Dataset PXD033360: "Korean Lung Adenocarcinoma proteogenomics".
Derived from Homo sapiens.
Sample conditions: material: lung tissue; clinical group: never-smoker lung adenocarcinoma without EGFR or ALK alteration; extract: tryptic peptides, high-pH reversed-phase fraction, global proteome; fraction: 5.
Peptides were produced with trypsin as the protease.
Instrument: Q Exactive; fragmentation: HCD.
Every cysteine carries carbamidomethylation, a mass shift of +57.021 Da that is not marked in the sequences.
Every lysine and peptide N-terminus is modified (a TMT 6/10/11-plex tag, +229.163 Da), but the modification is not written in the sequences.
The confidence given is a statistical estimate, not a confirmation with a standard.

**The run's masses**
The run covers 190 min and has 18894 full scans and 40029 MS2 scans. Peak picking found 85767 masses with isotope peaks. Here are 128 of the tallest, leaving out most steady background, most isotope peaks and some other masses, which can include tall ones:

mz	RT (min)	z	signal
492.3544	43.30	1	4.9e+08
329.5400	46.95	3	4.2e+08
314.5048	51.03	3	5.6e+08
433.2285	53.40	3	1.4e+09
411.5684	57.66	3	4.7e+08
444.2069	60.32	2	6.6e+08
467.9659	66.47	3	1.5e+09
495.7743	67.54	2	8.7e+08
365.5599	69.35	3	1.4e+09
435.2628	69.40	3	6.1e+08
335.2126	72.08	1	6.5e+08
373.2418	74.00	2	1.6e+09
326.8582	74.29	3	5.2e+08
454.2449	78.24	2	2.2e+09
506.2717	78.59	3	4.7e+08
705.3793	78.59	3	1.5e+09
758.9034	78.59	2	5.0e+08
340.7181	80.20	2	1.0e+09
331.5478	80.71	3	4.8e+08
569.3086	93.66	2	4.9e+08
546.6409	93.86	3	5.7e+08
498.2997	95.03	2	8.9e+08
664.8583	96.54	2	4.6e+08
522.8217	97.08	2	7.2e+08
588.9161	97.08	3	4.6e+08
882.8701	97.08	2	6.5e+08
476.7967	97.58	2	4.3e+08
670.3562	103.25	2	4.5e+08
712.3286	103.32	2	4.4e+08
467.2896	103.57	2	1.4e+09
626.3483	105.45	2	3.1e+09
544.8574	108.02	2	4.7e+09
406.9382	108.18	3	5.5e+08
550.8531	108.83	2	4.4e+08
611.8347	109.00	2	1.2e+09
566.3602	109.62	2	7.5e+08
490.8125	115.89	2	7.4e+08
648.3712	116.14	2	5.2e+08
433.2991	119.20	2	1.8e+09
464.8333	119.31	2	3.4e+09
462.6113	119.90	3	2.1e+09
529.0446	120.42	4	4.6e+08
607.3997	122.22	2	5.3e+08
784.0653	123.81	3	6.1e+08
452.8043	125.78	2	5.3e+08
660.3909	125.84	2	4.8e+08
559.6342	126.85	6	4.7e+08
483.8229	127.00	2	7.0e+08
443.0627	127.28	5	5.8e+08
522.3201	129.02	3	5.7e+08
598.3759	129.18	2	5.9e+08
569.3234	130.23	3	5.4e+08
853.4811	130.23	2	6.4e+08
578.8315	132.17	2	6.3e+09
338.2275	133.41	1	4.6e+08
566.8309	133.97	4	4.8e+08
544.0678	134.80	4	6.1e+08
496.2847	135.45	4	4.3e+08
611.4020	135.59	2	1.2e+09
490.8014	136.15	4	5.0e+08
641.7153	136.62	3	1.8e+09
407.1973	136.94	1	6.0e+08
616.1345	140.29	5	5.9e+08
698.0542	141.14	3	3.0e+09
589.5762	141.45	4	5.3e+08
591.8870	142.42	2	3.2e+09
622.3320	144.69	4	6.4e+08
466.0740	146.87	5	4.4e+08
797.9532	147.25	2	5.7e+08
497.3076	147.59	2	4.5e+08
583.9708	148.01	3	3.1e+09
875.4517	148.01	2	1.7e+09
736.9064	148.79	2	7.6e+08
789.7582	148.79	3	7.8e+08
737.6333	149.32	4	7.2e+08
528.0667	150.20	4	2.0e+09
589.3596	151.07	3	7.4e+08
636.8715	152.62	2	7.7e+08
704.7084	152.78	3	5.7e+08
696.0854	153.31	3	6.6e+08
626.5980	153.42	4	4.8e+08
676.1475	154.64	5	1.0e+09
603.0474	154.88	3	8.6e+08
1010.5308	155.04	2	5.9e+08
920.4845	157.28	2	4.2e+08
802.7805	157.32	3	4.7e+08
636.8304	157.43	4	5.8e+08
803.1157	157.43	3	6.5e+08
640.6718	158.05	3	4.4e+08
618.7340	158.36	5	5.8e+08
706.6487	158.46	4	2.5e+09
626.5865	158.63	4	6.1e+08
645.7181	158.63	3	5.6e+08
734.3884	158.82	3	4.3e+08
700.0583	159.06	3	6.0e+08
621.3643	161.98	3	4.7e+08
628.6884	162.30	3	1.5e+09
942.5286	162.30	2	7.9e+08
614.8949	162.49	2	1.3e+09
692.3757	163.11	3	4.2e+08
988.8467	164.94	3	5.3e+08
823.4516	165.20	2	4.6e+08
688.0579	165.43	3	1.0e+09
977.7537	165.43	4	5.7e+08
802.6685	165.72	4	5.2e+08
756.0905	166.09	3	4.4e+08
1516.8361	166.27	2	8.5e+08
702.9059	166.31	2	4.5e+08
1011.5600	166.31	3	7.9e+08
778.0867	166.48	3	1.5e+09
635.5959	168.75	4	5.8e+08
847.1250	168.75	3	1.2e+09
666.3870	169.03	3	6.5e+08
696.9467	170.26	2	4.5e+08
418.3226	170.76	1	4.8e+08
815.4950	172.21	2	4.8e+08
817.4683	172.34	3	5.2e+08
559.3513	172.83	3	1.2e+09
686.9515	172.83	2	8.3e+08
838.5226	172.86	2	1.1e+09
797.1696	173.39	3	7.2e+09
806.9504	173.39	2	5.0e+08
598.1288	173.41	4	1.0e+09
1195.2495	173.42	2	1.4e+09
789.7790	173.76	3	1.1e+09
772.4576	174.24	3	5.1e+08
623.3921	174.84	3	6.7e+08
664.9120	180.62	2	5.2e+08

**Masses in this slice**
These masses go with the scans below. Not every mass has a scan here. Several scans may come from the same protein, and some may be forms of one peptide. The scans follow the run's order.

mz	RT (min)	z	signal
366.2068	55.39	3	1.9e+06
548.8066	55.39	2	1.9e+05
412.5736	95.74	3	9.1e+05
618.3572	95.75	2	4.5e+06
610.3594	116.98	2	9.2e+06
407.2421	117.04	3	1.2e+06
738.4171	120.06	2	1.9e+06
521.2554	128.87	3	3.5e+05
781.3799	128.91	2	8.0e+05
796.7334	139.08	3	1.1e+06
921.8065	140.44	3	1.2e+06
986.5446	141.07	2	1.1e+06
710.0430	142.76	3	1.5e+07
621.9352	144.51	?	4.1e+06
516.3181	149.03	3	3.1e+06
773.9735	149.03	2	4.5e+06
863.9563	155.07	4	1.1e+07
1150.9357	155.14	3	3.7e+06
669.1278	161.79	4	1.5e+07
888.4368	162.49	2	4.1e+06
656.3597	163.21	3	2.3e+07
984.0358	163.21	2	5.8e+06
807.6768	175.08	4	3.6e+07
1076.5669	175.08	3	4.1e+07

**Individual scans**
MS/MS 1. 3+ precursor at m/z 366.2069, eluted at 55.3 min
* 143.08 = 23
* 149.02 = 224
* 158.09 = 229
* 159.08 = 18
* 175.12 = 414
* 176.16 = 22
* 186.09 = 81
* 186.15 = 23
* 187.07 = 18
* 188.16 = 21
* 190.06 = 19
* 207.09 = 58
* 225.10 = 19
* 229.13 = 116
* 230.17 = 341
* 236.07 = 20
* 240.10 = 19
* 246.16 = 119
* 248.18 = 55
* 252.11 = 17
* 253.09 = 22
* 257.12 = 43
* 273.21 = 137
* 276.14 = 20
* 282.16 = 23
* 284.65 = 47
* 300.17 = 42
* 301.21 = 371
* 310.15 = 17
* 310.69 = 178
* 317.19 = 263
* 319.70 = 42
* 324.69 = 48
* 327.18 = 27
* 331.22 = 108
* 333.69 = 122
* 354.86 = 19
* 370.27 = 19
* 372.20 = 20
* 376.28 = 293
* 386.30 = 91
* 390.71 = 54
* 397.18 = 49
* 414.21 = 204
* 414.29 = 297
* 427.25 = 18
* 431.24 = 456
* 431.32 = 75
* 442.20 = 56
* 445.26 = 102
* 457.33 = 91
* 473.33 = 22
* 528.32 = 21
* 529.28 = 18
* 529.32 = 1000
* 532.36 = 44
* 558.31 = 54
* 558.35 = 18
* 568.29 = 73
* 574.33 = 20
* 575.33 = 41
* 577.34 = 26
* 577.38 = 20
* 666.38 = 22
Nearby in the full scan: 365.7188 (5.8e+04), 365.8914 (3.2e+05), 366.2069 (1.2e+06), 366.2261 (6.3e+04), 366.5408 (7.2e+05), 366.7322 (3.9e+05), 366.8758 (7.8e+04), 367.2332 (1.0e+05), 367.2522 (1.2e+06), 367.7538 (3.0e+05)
Best match: ALDHNAAR
ID confidence: 99%
Next best: n/a
Fragment matches: 175.12 y1, 246.16 y2, 317.19 y3, 431.24 y4, 568.29 y5, 284.65 y5++, 301.21 b1, 414.29 b2, 529.32 b3, 666.38 b4, 333.69 b4++, 390.71 b5++, 158.09 y1-NH3, 229.13 y2-NH3, 300.17 y3-NH3, 414.21 y4-NH3, 276.14 y5-NH3++, 324.69 b4-H2O++, 273.21 a1, 386.30 a2, 143.08 int(AA), 186.09 int(NA), 225.10 int(DH-CO), 252.11 int(HN), 253.09 int(DH), 257.12 int(NAA), 230.17 cleaved tag

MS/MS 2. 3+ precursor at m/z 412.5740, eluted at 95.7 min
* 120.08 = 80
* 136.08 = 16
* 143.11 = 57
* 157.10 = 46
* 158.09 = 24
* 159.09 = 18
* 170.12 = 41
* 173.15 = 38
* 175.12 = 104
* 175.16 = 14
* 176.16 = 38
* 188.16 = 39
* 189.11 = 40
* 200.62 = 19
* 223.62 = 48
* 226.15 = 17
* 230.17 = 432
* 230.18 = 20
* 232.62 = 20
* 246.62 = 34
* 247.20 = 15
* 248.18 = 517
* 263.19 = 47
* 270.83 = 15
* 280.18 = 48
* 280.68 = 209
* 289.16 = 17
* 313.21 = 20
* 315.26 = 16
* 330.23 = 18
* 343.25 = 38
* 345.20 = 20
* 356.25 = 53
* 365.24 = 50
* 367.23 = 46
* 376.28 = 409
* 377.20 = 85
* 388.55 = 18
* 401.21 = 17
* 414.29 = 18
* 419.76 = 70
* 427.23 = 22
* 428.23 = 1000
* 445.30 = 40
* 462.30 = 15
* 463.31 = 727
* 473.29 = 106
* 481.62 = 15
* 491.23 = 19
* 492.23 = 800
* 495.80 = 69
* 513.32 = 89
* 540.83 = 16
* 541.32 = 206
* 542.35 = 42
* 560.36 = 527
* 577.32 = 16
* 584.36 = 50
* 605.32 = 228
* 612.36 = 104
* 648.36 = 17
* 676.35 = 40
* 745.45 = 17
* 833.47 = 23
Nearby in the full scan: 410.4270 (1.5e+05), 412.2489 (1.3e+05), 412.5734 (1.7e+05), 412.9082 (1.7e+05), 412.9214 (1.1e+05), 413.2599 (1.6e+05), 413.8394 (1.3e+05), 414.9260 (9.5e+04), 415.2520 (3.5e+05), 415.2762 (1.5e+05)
Best match: M[+15.9949]DLAPSK
ID confidence: 99%
Next best: n/a
Fragment matches: 376.28 y1, 463.31 y2, 560.36 y3, 280.68 y3++, 377.20 b1, 492.23 b2, 605.32 b3, 676.35 b4, 445.30 y2-H2O, 542.35 y3-H2O, 428.23 b2-CH4SO, 541.32 b3-CH4SO, 612.36 b4-CH4SO, 577.32 a3, 230.17 cleaved tag

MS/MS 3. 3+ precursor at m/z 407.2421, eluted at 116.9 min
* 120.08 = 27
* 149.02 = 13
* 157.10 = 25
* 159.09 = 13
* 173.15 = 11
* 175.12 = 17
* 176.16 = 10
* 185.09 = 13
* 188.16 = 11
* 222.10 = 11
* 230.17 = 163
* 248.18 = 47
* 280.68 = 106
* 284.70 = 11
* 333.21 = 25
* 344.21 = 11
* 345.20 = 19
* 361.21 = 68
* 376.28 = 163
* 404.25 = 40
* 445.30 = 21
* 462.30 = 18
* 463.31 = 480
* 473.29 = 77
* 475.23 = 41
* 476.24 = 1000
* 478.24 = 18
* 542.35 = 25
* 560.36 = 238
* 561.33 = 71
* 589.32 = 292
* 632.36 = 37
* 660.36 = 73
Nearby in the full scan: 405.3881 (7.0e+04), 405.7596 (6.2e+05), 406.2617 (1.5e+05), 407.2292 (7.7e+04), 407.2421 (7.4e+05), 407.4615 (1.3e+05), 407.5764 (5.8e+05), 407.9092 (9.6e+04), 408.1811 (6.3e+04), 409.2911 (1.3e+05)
Against scan 2, the neutral mass is about 16.00 Da lighter. Recurring here: that scan's y1, y2, y3 and y3++. Shifted by that mass: that scan's b1 to 361.21, b2 to 476.24, b3 to 589.32, b4 to 660.36.
Best match: MDLAPSK
ID confidence: 98%
Next best: n/a
Fragment matches: 376.28 y1, 463.31 y2, 560.36 y3, 280.68 y3++, 361.21 b1, 476.24 b2, 589.32 b3, 660.36 b4, 445.30 y2-H2O, 542.35 y3-H2O, 333.21 a1, 561.33 a3, 632.36 a4, 157.10 int(PS-CO), 185.09 int(PS), 230.17 cleaved tag

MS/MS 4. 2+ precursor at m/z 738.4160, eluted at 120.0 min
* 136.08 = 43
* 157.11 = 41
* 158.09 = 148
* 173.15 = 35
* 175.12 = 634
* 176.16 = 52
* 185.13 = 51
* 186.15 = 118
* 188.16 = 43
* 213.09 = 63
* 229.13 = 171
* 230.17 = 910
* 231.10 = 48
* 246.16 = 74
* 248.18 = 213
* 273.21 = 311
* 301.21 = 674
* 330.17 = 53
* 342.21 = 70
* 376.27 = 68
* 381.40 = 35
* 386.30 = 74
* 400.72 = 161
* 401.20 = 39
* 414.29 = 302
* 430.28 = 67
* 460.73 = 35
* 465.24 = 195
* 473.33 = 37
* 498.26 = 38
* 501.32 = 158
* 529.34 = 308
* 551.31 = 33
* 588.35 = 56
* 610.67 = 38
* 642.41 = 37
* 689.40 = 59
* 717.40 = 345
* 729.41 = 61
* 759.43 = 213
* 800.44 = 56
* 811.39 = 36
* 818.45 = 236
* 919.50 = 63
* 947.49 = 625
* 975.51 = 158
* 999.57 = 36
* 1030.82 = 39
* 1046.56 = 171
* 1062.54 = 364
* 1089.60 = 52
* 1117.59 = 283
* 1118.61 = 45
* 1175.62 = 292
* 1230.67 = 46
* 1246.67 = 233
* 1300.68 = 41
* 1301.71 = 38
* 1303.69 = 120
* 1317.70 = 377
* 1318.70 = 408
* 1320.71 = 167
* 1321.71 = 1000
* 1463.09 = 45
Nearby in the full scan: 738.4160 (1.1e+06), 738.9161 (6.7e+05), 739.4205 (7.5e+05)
Best match: ALSSETEVALAR
ID confidence: 99%
Next best: n/a
Fragment matches: 175.12 y1, 246.16 y2, 430.28 y4, 529.34 y5, 759.43 y7, 975.51 y9, 1062.54 y10, 1175.62 y11, 301.21 b1, 414.29 b2, 501.32 b3, 588.35 b4, 717.40 b5, 818.45 b6, 947.49 b7, 1046.56 b8, 1117.59 b9, 1230.67 b10, 1301.71 b11, 157.11 y1-H2O, 158.09 y1-NH3, 229.13 y2-NH3, 342.21 y3-NH3, 800.44 b6-H2O, 273.21 a1, 386.30 a2, 473.33 a3, 689.40 a5, 919.50 a7, 1089.60 a9, 729.41 parent-H2O++, 185.13 int(AL), 213.09 int(ET-H2O), 231.10 int(ET), 330.17 int(TEV), 401.20 int(TEVA), 230.17 cleaved tag

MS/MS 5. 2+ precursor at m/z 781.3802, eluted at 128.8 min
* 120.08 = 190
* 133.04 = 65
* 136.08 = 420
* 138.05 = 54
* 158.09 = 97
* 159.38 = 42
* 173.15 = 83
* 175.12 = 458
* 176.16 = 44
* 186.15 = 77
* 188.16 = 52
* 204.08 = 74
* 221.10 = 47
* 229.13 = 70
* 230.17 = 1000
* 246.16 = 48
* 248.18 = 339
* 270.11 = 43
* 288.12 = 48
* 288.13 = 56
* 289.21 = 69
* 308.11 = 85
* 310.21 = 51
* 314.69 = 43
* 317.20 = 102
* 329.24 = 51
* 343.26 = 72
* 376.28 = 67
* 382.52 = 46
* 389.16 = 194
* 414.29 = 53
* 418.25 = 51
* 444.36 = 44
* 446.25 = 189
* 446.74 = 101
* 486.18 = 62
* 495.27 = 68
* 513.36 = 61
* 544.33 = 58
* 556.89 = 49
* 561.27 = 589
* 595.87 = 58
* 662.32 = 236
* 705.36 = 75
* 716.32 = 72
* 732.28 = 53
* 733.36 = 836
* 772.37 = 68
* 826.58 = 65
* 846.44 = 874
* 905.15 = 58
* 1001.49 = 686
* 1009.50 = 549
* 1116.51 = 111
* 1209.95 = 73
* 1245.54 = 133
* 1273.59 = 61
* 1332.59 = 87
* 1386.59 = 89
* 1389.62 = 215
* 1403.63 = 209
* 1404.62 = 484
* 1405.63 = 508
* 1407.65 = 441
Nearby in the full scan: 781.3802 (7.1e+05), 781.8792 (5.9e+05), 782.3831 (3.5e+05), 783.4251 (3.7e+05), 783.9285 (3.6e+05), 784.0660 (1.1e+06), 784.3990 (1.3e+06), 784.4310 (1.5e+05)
Best match: SEDTALYFCAR
ID confidence: 99%
Next best: n/a
Fragment matches: 175.12 y1, 246.16 y2, 716.32 y5, 1001.49 y8, 1116.51 y9, 317.20 b1, 446.25 b2, 561.27 b3, 662.32 b4, 733.36 b5, 846.44 b6, 1009.50 b7, 158.09 y1-NH3, 229.13 y2-NH3, 389.16 y3-NH3, 289.21 a1, 418.25 a2, 705.36 a5, 772.37 parent-H2O++, 270.11 int(DTA-H2O), 288.12 int(DTA), 308.11 int(FC), 120.08 F immonium, 133.04 C(cam) immonium, 136.08 Y immonium, 230.17 cleaved tag

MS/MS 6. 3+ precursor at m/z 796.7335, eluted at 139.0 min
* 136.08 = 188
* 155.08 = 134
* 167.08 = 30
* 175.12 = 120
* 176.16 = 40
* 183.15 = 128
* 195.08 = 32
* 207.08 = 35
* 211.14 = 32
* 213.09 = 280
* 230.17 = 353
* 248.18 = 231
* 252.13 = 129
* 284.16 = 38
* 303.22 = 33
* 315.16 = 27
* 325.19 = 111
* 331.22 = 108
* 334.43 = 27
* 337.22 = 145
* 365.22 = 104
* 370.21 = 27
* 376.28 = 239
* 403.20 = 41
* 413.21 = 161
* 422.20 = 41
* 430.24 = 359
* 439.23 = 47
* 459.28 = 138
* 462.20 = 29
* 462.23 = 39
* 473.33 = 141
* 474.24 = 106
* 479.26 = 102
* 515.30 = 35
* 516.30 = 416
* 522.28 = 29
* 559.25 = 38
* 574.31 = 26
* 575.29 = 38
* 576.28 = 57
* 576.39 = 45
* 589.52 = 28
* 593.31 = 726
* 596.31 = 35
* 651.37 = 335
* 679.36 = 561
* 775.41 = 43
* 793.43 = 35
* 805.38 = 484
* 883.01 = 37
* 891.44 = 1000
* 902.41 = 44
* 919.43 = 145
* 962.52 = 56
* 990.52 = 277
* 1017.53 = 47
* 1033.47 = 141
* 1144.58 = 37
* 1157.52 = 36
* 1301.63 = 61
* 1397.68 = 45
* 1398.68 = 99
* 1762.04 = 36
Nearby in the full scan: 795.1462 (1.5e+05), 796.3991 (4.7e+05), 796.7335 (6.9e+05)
Best match: TQGYPDVPGPLNNPDYPGTR selected as M+1
ID confidence: 99%
Next best: n/a
Fragment matches: 175.12 y1, 430.24 y4, 593.31 y5, 805.38 y7, 403.20 y7++, 919.43 y8, 1033.47 y9, 1397.68 y13, 331.22 b1, 459.28 b2, 516.30 b3, 679.36 b4, 891.44 b6, 990.52 b7, 1144.58 b9, 413.21 y4-NH3, 575.29 y5-H2O, 576.28 y5-NH3, 303.22 a1, 651.37 a4, 962.52 a7, 155.08 int(PG), 183.15 int(PL-CO), 211.14 int(PL), 213.09 int(PD), 252.13 int(PGP), 325.19 int(PLN), 365.22 int(PGPL), 439.23 int(PLNN), 479.26 int(PGPLN), 136.08 Y immonium, 230.17 cleaved tag, 1398.68 y13 iso1

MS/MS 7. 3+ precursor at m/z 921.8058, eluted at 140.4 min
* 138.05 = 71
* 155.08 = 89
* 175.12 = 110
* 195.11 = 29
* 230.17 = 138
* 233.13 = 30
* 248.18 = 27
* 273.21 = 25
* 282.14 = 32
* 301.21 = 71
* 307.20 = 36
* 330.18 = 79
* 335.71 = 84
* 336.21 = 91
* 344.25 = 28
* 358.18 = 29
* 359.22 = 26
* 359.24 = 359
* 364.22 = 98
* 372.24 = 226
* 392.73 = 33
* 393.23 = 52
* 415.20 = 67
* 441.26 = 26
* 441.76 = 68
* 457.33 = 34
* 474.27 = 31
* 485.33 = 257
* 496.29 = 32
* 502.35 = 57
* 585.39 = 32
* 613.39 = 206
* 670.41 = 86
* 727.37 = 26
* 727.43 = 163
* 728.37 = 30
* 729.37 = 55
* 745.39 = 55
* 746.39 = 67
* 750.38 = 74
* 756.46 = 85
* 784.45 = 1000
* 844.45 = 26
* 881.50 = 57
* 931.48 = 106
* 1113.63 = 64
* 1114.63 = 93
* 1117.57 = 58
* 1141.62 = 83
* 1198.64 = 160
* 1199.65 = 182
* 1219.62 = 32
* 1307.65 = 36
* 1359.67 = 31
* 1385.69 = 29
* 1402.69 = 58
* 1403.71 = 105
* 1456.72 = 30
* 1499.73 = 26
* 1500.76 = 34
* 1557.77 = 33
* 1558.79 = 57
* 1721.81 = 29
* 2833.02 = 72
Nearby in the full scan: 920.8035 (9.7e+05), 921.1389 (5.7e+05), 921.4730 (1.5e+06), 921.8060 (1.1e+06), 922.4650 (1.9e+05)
Best match: AALQGGGPPYGPPSTWSVSTM[+15.9949]DALR selected as M+2
ID confidence: 55%
Next best: AALQGGGPPYGPPSTW[+15.9949]SVSTMDALR selected as M+2 (prob. 15%); AALQGGGPPYGP[+15.9949]PSTWSVSTMDALR selected as M+2 (prob. 10%); AALQGGGPPYGPP[+15.9949]STWSVSTMDALR selected as M+2 (prob. 10%)
Localization is not certain.
Fragment matches (first sequence): 175.12 y1, 359.24 y3, 474.27 y4, 301.21 b1, 372.24 b2, 485.33 b3, 613.39 b4, 670.41 b5, 727.43 b6, 784.45 b7, 881.50 b8, 1141.62 b10, 1198.64 b11, 745.39 y7-CH4SO, 844.45 y8-CH4SO, 931.48 y9-CH4SO, 1117.57 y10-CH4SO, 1402.69 y13-CH4SO, 273.21 a1, 344.25 a2, 457.33 a3, 585.39 a4, 756.46 a7, 1113.63 a10, 155.08 int(GP), 195.11 int(PP), 282.14 int(PPS), 358.18 int(PPY), 415.20 int(GPPY), 230.17 cleaved tag, 746.39 y7-CH4SO iso1, 1114.63 a10 iso1, 1199.65 b11 iso1

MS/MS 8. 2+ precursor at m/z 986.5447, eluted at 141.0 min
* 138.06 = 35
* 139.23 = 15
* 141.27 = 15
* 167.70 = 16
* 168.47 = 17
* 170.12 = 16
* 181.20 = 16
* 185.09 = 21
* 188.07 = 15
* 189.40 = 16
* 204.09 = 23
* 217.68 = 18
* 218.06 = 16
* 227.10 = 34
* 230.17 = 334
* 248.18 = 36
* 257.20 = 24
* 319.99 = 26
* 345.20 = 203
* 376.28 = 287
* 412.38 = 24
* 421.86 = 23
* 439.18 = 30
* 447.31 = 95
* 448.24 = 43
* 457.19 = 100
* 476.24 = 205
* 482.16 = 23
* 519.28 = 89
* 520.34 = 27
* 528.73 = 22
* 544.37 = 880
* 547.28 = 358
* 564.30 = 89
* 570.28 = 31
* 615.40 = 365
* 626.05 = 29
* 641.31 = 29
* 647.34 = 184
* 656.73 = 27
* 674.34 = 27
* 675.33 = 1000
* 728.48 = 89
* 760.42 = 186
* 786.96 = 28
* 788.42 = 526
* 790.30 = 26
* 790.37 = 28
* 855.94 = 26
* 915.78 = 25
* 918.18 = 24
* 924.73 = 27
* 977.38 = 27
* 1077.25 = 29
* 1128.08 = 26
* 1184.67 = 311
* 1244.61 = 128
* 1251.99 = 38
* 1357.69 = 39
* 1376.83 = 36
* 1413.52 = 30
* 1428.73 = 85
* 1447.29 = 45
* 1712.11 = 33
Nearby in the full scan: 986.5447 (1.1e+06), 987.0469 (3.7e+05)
Best match: DMAQLPETEIAPAK
ID confidence: 99%
Next best: n/a
Fragment matches: 376.28 y1, 447.31 y2, 544.37 y3, 615.40 y4, 728.48 y5, 1184.67 y9, 345.20 b1, 476.24 b2, 547.28 b3, 675.33 b4, 788.42 b5, 1244.61 b9, 1357.69 b10, 1428.73 b11, 448.24 a2, 519.28 a3, 647.34 a4, 760.42 a5, 227.10 int(PE), 457.19 int(PETE), 570.28 int(PETEI), 641.31 int(PETEIA), 230.17 cleaved tag

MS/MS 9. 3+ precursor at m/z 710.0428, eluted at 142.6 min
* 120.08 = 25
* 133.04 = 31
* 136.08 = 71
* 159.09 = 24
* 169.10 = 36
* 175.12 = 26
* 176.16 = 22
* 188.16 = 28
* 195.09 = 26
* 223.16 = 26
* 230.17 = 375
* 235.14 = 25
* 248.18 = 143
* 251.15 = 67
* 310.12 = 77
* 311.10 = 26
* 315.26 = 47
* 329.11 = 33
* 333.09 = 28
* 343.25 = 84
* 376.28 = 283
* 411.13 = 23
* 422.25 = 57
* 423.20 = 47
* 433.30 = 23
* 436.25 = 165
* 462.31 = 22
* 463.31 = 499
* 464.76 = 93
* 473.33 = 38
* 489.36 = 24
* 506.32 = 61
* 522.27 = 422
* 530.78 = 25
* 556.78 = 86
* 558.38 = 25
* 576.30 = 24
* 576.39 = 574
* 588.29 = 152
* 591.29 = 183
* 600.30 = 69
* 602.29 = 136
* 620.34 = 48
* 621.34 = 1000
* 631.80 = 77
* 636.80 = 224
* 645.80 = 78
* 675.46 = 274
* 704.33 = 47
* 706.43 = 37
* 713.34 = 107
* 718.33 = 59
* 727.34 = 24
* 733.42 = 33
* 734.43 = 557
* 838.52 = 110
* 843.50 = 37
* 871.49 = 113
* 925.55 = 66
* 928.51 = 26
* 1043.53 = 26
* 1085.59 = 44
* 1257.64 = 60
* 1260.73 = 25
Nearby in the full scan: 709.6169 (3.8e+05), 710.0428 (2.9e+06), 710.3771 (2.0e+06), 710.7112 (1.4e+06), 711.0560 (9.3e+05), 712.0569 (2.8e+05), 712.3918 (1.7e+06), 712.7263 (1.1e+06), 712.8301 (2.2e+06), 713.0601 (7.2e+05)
Best match: LYDLHGDCSYVLSK
ID confidence: 99%
Next best: n/a
Fragment matches: 376.28 y1, 463.31 y2, 576.39 y3, 675.46 y4, 838.52 y5, 925.55 y6, 1085.59 y7, 1257.64 y9, 343.25 b1, 506.32 b2, 621.34 b3, 734.43 b4, 871.49 b5, 436.25 b5++, 928.51 b6, 464.76 b6++, 1043.53 b7, 522.27 b7++, 602.29 b8++, 645.80 b9++, 727.34 b10++, 223.16 y2-H2O++, 558.38 y3-H2O, 636.80 b9-H2O++, 718.33 b10-H2O++, 315.26 a1, 706.43 a4, 843.50 a5, 195.09 int(HG), 251.15 int(LH), 310.12 int(HGD), 333.09 int(GDC), 411.13 int(CSY), 423.20 int(DLHG), 133.04 C(cam) immonium, 136.08 Y immonium, 230.17 cleaved tag

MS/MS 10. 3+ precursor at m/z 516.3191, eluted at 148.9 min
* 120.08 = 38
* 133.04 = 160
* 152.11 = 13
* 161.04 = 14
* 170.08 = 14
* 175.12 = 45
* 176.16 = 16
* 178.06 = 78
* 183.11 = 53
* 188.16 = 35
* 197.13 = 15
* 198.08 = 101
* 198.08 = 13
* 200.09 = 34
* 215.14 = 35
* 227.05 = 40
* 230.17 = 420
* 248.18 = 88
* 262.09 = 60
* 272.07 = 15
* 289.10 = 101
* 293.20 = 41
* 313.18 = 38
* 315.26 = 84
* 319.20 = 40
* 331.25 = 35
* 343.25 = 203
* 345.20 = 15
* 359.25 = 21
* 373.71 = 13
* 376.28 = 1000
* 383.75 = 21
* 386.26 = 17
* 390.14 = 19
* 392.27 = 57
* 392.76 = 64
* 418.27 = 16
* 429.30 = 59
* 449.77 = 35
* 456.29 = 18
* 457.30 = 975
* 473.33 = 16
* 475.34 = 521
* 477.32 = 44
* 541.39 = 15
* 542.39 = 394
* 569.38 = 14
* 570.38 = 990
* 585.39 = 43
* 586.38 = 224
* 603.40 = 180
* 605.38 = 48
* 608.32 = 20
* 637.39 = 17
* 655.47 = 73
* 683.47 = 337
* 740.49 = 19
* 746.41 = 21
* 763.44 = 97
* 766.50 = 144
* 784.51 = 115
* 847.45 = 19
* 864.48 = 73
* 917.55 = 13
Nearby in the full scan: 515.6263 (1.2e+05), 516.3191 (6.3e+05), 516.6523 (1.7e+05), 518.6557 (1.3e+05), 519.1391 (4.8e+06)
Best match: LNLLTCQVK
ID confidence: 99%
Next best: n/a
Fragment matches: 376.28 y1, 475.34 y2, 603.40 y3, 763.44 y4, 864.48 y5, 343.25 b1, 457.30 b2, 570.38 b3, 683.47 b4, 784.51 b5, 359.25 y1-NH3, 585.39 y3-H2O, 586.38 y3-NH3, 746.41 y4-NH3, 373.71 y4-NH3++, 847.45 y5-NH3, 766.50 b5-H2O, 315.26 a1, 429.30 a2, 542.39 a3, 655.47 a4, 197.13 int(LT-H2O), 215.14 int(LT), 262.09 int(TC), 289.10 int(CQ), 390.14 int(TCQ), 133.04 C(cam) immonium, 230.17 cleaved tag

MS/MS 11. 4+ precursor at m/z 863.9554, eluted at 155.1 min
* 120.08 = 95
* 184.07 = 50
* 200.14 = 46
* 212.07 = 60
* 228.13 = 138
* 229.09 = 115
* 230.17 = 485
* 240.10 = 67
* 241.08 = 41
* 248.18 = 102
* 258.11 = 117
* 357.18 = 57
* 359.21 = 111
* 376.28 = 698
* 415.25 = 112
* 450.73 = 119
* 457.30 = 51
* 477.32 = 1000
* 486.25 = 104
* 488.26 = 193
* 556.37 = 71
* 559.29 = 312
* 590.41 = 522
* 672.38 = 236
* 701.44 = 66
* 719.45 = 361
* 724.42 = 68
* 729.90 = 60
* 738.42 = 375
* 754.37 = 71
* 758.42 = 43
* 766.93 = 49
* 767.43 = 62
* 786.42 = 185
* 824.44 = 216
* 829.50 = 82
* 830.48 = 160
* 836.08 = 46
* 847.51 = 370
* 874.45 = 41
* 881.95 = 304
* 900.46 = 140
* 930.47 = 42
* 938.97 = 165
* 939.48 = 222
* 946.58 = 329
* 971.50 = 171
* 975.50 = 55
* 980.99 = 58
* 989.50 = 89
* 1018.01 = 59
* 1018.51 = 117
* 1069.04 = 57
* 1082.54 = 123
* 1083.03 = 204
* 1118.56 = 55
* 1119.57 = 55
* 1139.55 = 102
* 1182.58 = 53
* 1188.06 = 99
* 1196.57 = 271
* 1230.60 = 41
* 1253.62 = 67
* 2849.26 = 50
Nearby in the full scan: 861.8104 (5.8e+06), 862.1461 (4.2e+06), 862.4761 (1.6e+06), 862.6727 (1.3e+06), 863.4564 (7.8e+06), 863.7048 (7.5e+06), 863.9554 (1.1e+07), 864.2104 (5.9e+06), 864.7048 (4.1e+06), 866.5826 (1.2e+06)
Best match: EEALNNAFKGDDNTGENNIVQELTK selected as M+2
ID confidence: 99%
Next best: n/a
Fragment matches: 376.28 y1, 477.32 y2, 590.41 y3, 719.45 y4, 847.51 y5, 946.58 y6, 359.21 b1, 488.26 b2, 559.29 b3, 672.38 b4, 786.42 b5, 900.46 b6, 971.50 b7, 1118.56 b8, 738.42 b9++, 766.93 b10++, 824.44 b11++, 881.95 b12++, 938.97 b13++, 989.50 b14++, 1018.01 b15++, 1082.54 b16++, 1139.55 b17++, 1196.57 b18++, 701.44 y4-H2O, 829.50 y5-H2O, 830.48 y5-NH3, 415.25 y5-H2O++, 729.90 b9-NH3++, 930.47 b13-NH3++, 980.99 b14-NH3++, 1188.06 b18-NH3++, 758.42 a5, 200.14 int(LN-CO), 228.13 int(LN), 229.09 int(NN), 240.10 int(QE-H2O), 258.11 int(QE), 357.18 int(VQE), 120.08 F immonium, 230.17 cleaved tag, 767.43 b10++ iso1, 939.48 b13++ iso1, 1018.51 b15++ iso1, 1083.03 b16++ iso1, 1119.57 b8 iso1

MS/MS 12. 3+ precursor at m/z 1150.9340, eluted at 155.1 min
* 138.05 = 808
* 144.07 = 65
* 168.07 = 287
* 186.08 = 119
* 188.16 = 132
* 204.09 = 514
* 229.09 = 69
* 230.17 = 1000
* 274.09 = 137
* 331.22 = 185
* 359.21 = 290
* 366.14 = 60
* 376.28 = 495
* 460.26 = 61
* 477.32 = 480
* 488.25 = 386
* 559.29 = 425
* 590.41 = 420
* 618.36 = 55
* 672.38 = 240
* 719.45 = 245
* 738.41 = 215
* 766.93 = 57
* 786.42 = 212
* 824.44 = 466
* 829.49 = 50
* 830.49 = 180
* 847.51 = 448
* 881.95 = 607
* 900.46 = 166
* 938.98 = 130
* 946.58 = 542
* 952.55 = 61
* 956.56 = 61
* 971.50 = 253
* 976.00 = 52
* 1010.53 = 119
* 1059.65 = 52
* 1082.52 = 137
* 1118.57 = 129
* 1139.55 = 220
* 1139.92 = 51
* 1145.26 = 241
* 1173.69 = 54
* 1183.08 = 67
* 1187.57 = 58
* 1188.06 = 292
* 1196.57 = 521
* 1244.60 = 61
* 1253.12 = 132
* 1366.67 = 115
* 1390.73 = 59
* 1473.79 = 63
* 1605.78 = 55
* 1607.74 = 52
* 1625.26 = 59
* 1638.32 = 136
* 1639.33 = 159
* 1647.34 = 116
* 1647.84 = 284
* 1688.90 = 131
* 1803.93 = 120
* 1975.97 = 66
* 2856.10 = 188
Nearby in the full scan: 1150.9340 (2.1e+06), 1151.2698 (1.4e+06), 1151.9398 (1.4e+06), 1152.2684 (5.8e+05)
Best match: EEALNNAFKGDDNTGENNIVQELTK
ID confidence: 99%
Next best: n/a
Fragment matches: 376.28 y1, 477.32 y2, 590.41 y3, 719.45 y4, 847.51 y5, 946.58 y6, 1059.65 y7, 1173.69 y8, 1688.90 y13, 1803.93 y14, 1975.97 y16, 359.21 b1, 488.25 b2, 559.29 b3, 672.38 b4, 786.42 b5, 900.46 b6, 971.50 b7, 1118.57 b8, 738.41 b9++, 766.93 b10++, 824.44 b11++, 881.95 b12++, 938.98 b13++, 1082.52 b16++, 1139.55 b17++, 1196.57 b18++, 1253.12 b19++, 1366.67 b21++, 829.49 y5-H2O, 830.49 y5-NH3, 1187.57 b18-H2O++, 1188.06 b18-NH3++, 1244.60 b19-NH3++, 331.22 a1, 460.26 a2, 1145.26 parent-NH3+++, 229.09 int(NN), 230.17 cleaved tag

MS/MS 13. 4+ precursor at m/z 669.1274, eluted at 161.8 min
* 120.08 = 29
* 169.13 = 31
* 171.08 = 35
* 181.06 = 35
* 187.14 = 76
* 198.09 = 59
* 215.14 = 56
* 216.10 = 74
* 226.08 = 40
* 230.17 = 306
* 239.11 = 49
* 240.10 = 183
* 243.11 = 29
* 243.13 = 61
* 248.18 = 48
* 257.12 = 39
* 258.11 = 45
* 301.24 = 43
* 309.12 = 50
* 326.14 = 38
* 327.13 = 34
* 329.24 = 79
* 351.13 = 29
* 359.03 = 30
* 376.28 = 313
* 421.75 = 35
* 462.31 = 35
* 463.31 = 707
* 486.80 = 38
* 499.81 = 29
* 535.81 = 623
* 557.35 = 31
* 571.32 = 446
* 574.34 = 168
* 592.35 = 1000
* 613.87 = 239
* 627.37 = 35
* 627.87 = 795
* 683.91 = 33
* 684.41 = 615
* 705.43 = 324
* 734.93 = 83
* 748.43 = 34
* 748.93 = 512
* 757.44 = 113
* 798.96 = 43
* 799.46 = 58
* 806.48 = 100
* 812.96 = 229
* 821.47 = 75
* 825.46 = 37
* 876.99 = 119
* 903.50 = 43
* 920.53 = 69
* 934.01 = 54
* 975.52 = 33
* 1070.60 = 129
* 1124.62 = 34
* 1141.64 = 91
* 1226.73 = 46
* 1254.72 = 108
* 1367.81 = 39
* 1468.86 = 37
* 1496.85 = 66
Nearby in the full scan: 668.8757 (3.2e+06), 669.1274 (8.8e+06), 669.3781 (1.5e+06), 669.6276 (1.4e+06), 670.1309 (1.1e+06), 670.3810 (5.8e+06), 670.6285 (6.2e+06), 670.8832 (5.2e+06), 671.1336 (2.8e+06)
Best match: VVERELDALLEQQNTIESK selected as M+1
ID confidence: 99%
Next best: n/a
Fragment matches: 376.28 y1, 463.31 y2, 592.35 y3, 705.43 y4, 806.48 y5, 920.53 y6, 329.24 b1, 557.35 b3, 421.75 b5++, 1070.60 b7, 535.81 b7++, 1141.64 b8, 571.32 b8++, 1254.72 b9, 627.87 b9++, 1367.81 b10, 684.41 b10++, 1496.85 b11, 748.93 b11++, 812.96 b12++, 876.99 b13++, 934.01 b14++, 574.34 y3-H2O, 903.50 y6-NH3, 825.46 b5-NH3, 1124.62 b8-NH3, 975.52 b15-H2O++, 301.24 a1, 1226.73 a9, 1468.86 a11, 187.14 int(TI-CO), 198.09 int(NT-H2O), 215.14 int(TI), 216.10 int(NT), 240.10 int(EQ-H2O), 243.11 int(QN), 243.13 int(EL), 257.12 int(QQ), 258.11 int(EQ), 230.17 cleaved tag

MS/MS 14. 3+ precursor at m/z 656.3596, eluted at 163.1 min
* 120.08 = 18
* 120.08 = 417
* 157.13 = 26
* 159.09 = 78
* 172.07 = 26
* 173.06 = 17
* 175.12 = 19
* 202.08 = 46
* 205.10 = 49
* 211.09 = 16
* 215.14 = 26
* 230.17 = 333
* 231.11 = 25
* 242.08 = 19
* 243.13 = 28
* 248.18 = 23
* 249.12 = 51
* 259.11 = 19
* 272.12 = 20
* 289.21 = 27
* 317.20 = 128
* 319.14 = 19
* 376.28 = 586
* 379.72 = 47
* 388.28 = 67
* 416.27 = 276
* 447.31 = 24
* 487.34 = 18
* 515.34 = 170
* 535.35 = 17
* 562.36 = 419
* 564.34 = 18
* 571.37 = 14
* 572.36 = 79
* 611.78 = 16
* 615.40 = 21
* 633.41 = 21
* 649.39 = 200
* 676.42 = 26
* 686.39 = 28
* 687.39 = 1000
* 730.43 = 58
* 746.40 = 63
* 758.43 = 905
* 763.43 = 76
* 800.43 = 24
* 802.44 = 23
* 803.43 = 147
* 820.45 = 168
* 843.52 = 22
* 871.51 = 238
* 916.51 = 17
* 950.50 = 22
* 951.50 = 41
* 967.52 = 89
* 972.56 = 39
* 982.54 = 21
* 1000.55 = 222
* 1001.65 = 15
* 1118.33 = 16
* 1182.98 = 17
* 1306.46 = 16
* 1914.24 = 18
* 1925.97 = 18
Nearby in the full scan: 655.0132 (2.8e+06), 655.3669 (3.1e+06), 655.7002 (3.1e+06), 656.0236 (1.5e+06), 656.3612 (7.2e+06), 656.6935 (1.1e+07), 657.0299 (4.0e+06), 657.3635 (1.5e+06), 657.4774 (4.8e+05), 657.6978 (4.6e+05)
Best match: SVVGDALEFGNSWK
ID confidence: 99%
Next best: n/a
Fragment matches: 376.28 y1, 562.36 y2, 649.39 y3, 763.43 y4, 820.45 y5, 967.52 y6, 317.20 b1, 416.27 b2, 515.34 b3, 572.36 b4, 687.39 b5, 758.43 b6, 871.51 b7, 1000.55 b8, 746.40 y4-NH3, 802.44 y5-H2O, 803.43 y5-NH3, 950.50 y6-NH3, 982.54 b8-H2O, 289.21 a1, 388.28 a2, 487.34 a3, 730.43 a6, 843.52 a7, 972.56 a8, 172.07 int(GN), 173.06 int(GD), 202.08 int(NS), 205.10 int(FG), 215.14 int(LE-CO), 243.13 int(LE), 259.11 int(GNS), 272.12 int(VGD), 319.14 int(FGN), 120.08 F immonium, 159.09 W immonium, 230.17 cleaved tag

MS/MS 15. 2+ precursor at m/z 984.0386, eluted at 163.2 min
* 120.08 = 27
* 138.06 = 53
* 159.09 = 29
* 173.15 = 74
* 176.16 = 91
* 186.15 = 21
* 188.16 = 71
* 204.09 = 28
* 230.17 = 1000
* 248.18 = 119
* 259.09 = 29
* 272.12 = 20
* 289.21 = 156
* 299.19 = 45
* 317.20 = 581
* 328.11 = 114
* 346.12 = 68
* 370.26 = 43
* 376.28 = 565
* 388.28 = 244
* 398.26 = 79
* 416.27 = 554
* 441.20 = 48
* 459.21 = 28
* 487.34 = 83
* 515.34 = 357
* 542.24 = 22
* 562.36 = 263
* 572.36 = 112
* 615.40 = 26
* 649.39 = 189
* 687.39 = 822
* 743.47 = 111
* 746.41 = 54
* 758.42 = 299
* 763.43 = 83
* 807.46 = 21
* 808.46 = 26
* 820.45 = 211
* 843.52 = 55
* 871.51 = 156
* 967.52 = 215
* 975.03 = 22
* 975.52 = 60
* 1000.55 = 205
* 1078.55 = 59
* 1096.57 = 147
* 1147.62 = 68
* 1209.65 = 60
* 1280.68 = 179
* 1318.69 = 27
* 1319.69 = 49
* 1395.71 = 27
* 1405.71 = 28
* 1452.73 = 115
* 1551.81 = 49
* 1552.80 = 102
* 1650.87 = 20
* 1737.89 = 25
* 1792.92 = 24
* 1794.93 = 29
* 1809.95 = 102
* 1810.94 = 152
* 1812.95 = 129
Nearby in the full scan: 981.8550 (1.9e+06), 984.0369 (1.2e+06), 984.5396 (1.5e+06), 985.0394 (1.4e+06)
Same neutral mass as scan 14, in a different charge state and at about the same time. The peaks in common include that scan's b7, b8, y1, y2, y3, y4, y5 and y6.
Best match: SVVGDALEFGNSWK
ID confidence: 99%
Next best: n/a
Fragment matches: 376.28 y1, 562.36 y2, 649.39 y3, 763.43 y4, 820.45 y5, 967.52 y6, 1096.57 y7, 1209.65 y8, 1280.68 y9, 1395.71 y10, 1452.73 y11, 1551.81 y12, 1650.87 y13, 317.20 b1, 416.27 b2, 515.34 b3, 572.36 b4, 687.39 b5, 758.42 b6, 871.51 b7, 1000.55 b8, 1147.62 b9, 1318.69 b11, 1405.71 b12, 746.41 y4-NH3, 1078.55 y7-H2O, 398.26 b2-H2O, 289.21 a1, 388.28 a2, 487.34 a3, 975.03 parent-H2O++, 975.52 parent-NH3++, 272.12 int(VGD), 120.08 F immonium, 159.09 W immonium, 230.17 cleaved tag

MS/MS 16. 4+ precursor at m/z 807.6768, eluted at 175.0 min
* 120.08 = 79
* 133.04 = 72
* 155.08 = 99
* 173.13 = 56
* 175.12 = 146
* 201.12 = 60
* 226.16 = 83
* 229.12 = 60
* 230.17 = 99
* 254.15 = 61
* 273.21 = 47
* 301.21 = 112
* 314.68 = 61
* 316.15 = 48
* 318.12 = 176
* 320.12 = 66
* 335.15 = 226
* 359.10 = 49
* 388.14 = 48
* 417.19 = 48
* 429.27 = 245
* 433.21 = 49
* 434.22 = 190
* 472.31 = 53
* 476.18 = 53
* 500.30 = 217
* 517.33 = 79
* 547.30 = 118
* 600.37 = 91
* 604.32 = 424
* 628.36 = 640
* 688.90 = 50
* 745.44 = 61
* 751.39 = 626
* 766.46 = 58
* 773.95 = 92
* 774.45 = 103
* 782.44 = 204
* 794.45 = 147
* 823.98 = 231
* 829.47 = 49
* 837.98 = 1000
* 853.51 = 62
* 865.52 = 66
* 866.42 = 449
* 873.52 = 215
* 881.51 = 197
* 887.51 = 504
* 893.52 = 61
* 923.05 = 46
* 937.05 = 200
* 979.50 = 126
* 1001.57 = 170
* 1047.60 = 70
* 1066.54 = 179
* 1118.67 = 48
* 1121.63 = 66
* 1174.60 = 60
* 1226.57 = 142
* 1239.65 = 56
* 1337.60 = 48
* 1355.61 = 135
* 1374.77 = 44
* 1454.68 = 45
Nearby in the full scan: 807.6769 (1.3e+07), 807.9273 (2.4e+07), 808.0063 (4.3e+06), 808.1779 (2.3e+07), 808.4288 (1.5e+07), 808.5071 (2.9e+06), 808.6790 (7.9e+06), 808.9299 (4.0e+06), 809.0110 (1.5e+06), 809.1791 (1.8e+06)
Best match: AQAQPGVPLRELGQVVECSLDFGLVCR
ID confidence: 99%
Next best: n/a
Fragment matches: 175.12 y1, 335.15 y2, 434.22 y3, 547.30 y4, 604.32 y5, 751.39 y6, 866.42 y7, 979.50 y8, 1066.54 y9, 1226.57 y10, 1355.61 y11, 1454.68 y12, 301.21 b1, 429.27 b2, 500.30 b3, 628.36 b4, 782.44 b6, 881.51 b7, 688.90 b11++, 745.44 b12++, 773.95 b13++, 837.98 b14++, 887.51 b15++, 937.05 b16++, 1001.57 b17++, 318.12 y2-NH3, 417.19 y3-NH3, 1337.60 y11-H2O, 829.47 b14-NH3++, 273.21 a1, 472.31 a3, 600.37 a4, 853.51 a7, 155.08 int(PG), 173.13 int(SL-CO), 201.12 int(SL), 229.12 int(VE), 254.15 int(PGV), 316.15 int(SLD), 320.12 int(DFG), 433.21 int(LDFG), 476.18 int(VECS), 120.08 F immonium, 133.04 C(cam) immonium, 230.17 cleaved tag, 774.45 b13++ iso1

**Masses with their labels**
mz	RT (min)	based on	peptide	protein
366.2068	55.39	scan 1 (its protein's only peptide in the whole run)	ALDHNAAR	ARID1B (rests on one peptide)
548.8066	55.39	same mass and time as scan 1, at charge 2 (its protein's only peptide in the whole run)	ALDHNAAR	ARID1B (rests on one peptide)
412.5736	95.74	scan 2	M[+15.9949]DLAPSK	MAP4
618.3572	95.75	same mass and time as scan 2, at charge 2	M[+15.9949]DLAPSK	MAP4
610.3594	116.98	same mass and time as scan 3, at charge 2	MDLAPSK	MAP4
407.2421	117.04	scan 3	MDLAPSK	MAP4
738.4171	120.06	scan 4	ALSSETEVALAR	MAP4
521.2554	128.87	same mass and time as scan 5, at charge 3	SEDTALYFCAR	-
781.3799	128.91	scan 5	SEDTALYFCAR	-
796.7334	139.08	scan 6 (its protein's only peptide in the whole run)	TQGYPDVPGPLNNPDYPGTR selected as M+1	TMC5 (rests on one peptide)
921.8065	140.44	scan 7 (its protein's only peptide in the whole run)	AALQGGGPPYGPPSTWSVSTM[+15.9949]DALR selected as M+2 (site uncertain)	MSLN (rests on one peptide)
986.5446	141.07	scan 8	DMAQLPETEIAPAK	MAP4
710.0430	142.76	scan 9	LYDLHGDCSYVLSK	MUC5B
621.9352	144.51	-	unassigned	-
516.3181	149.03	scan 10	LNLLTCQVK	ASAP2 (or a close relative)
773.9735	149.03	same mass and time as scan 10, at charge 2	LNLLTCQVK	ASAP2 (or a close relative)
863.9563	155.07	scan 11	EEALNNAFKGDDNTGENNIVQELTK selected as M+2	ASAP2
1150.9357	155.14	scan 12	EEALNNAFKGDDNTGENNIVQELTK	ASAP2
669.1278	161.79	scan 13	VVERELDALLEQQNTIESK selected as M+1	COG4
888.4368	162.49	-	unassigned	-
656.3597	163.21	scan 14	SVVGDALEFGNSWK	MUC5B
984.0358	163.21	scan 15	SVVGDALEFGNSWK	MUC5B
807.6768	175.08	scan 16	AQAQPGVPLRELGQVVECSLDFGLVCR	MUC5B
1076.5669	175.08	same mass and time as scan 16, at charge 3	AQAQPGVPLRELGQVVECSLDFGLVCR	MUC5B

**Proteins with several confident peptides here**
- Scans 2, 3, 4 and 8: 3 peptides of Microtubule-associated protein 4 (MAP4, P27816). These scans cover residues 362-368, 437-448 and 477-490 of its 1152 residues.
- Scans 9, 14, 15 and 16: 3 peptides of Mucin-5B (MUC5B, Q9HC84). These scans cover residues 440-453, 1043-1056 and 2362-2388 of its 5762 residues.
- Scans 10, 11 and 12: 2 peptides of Arf-GAP with SH3 domain, ANK repeat and PH domain-containing protein 2 (ASAP2, O43150). These scans cover residues 349-357 and 397-421 of its 1006 residues. 1 of the peptides could also come from a close relative.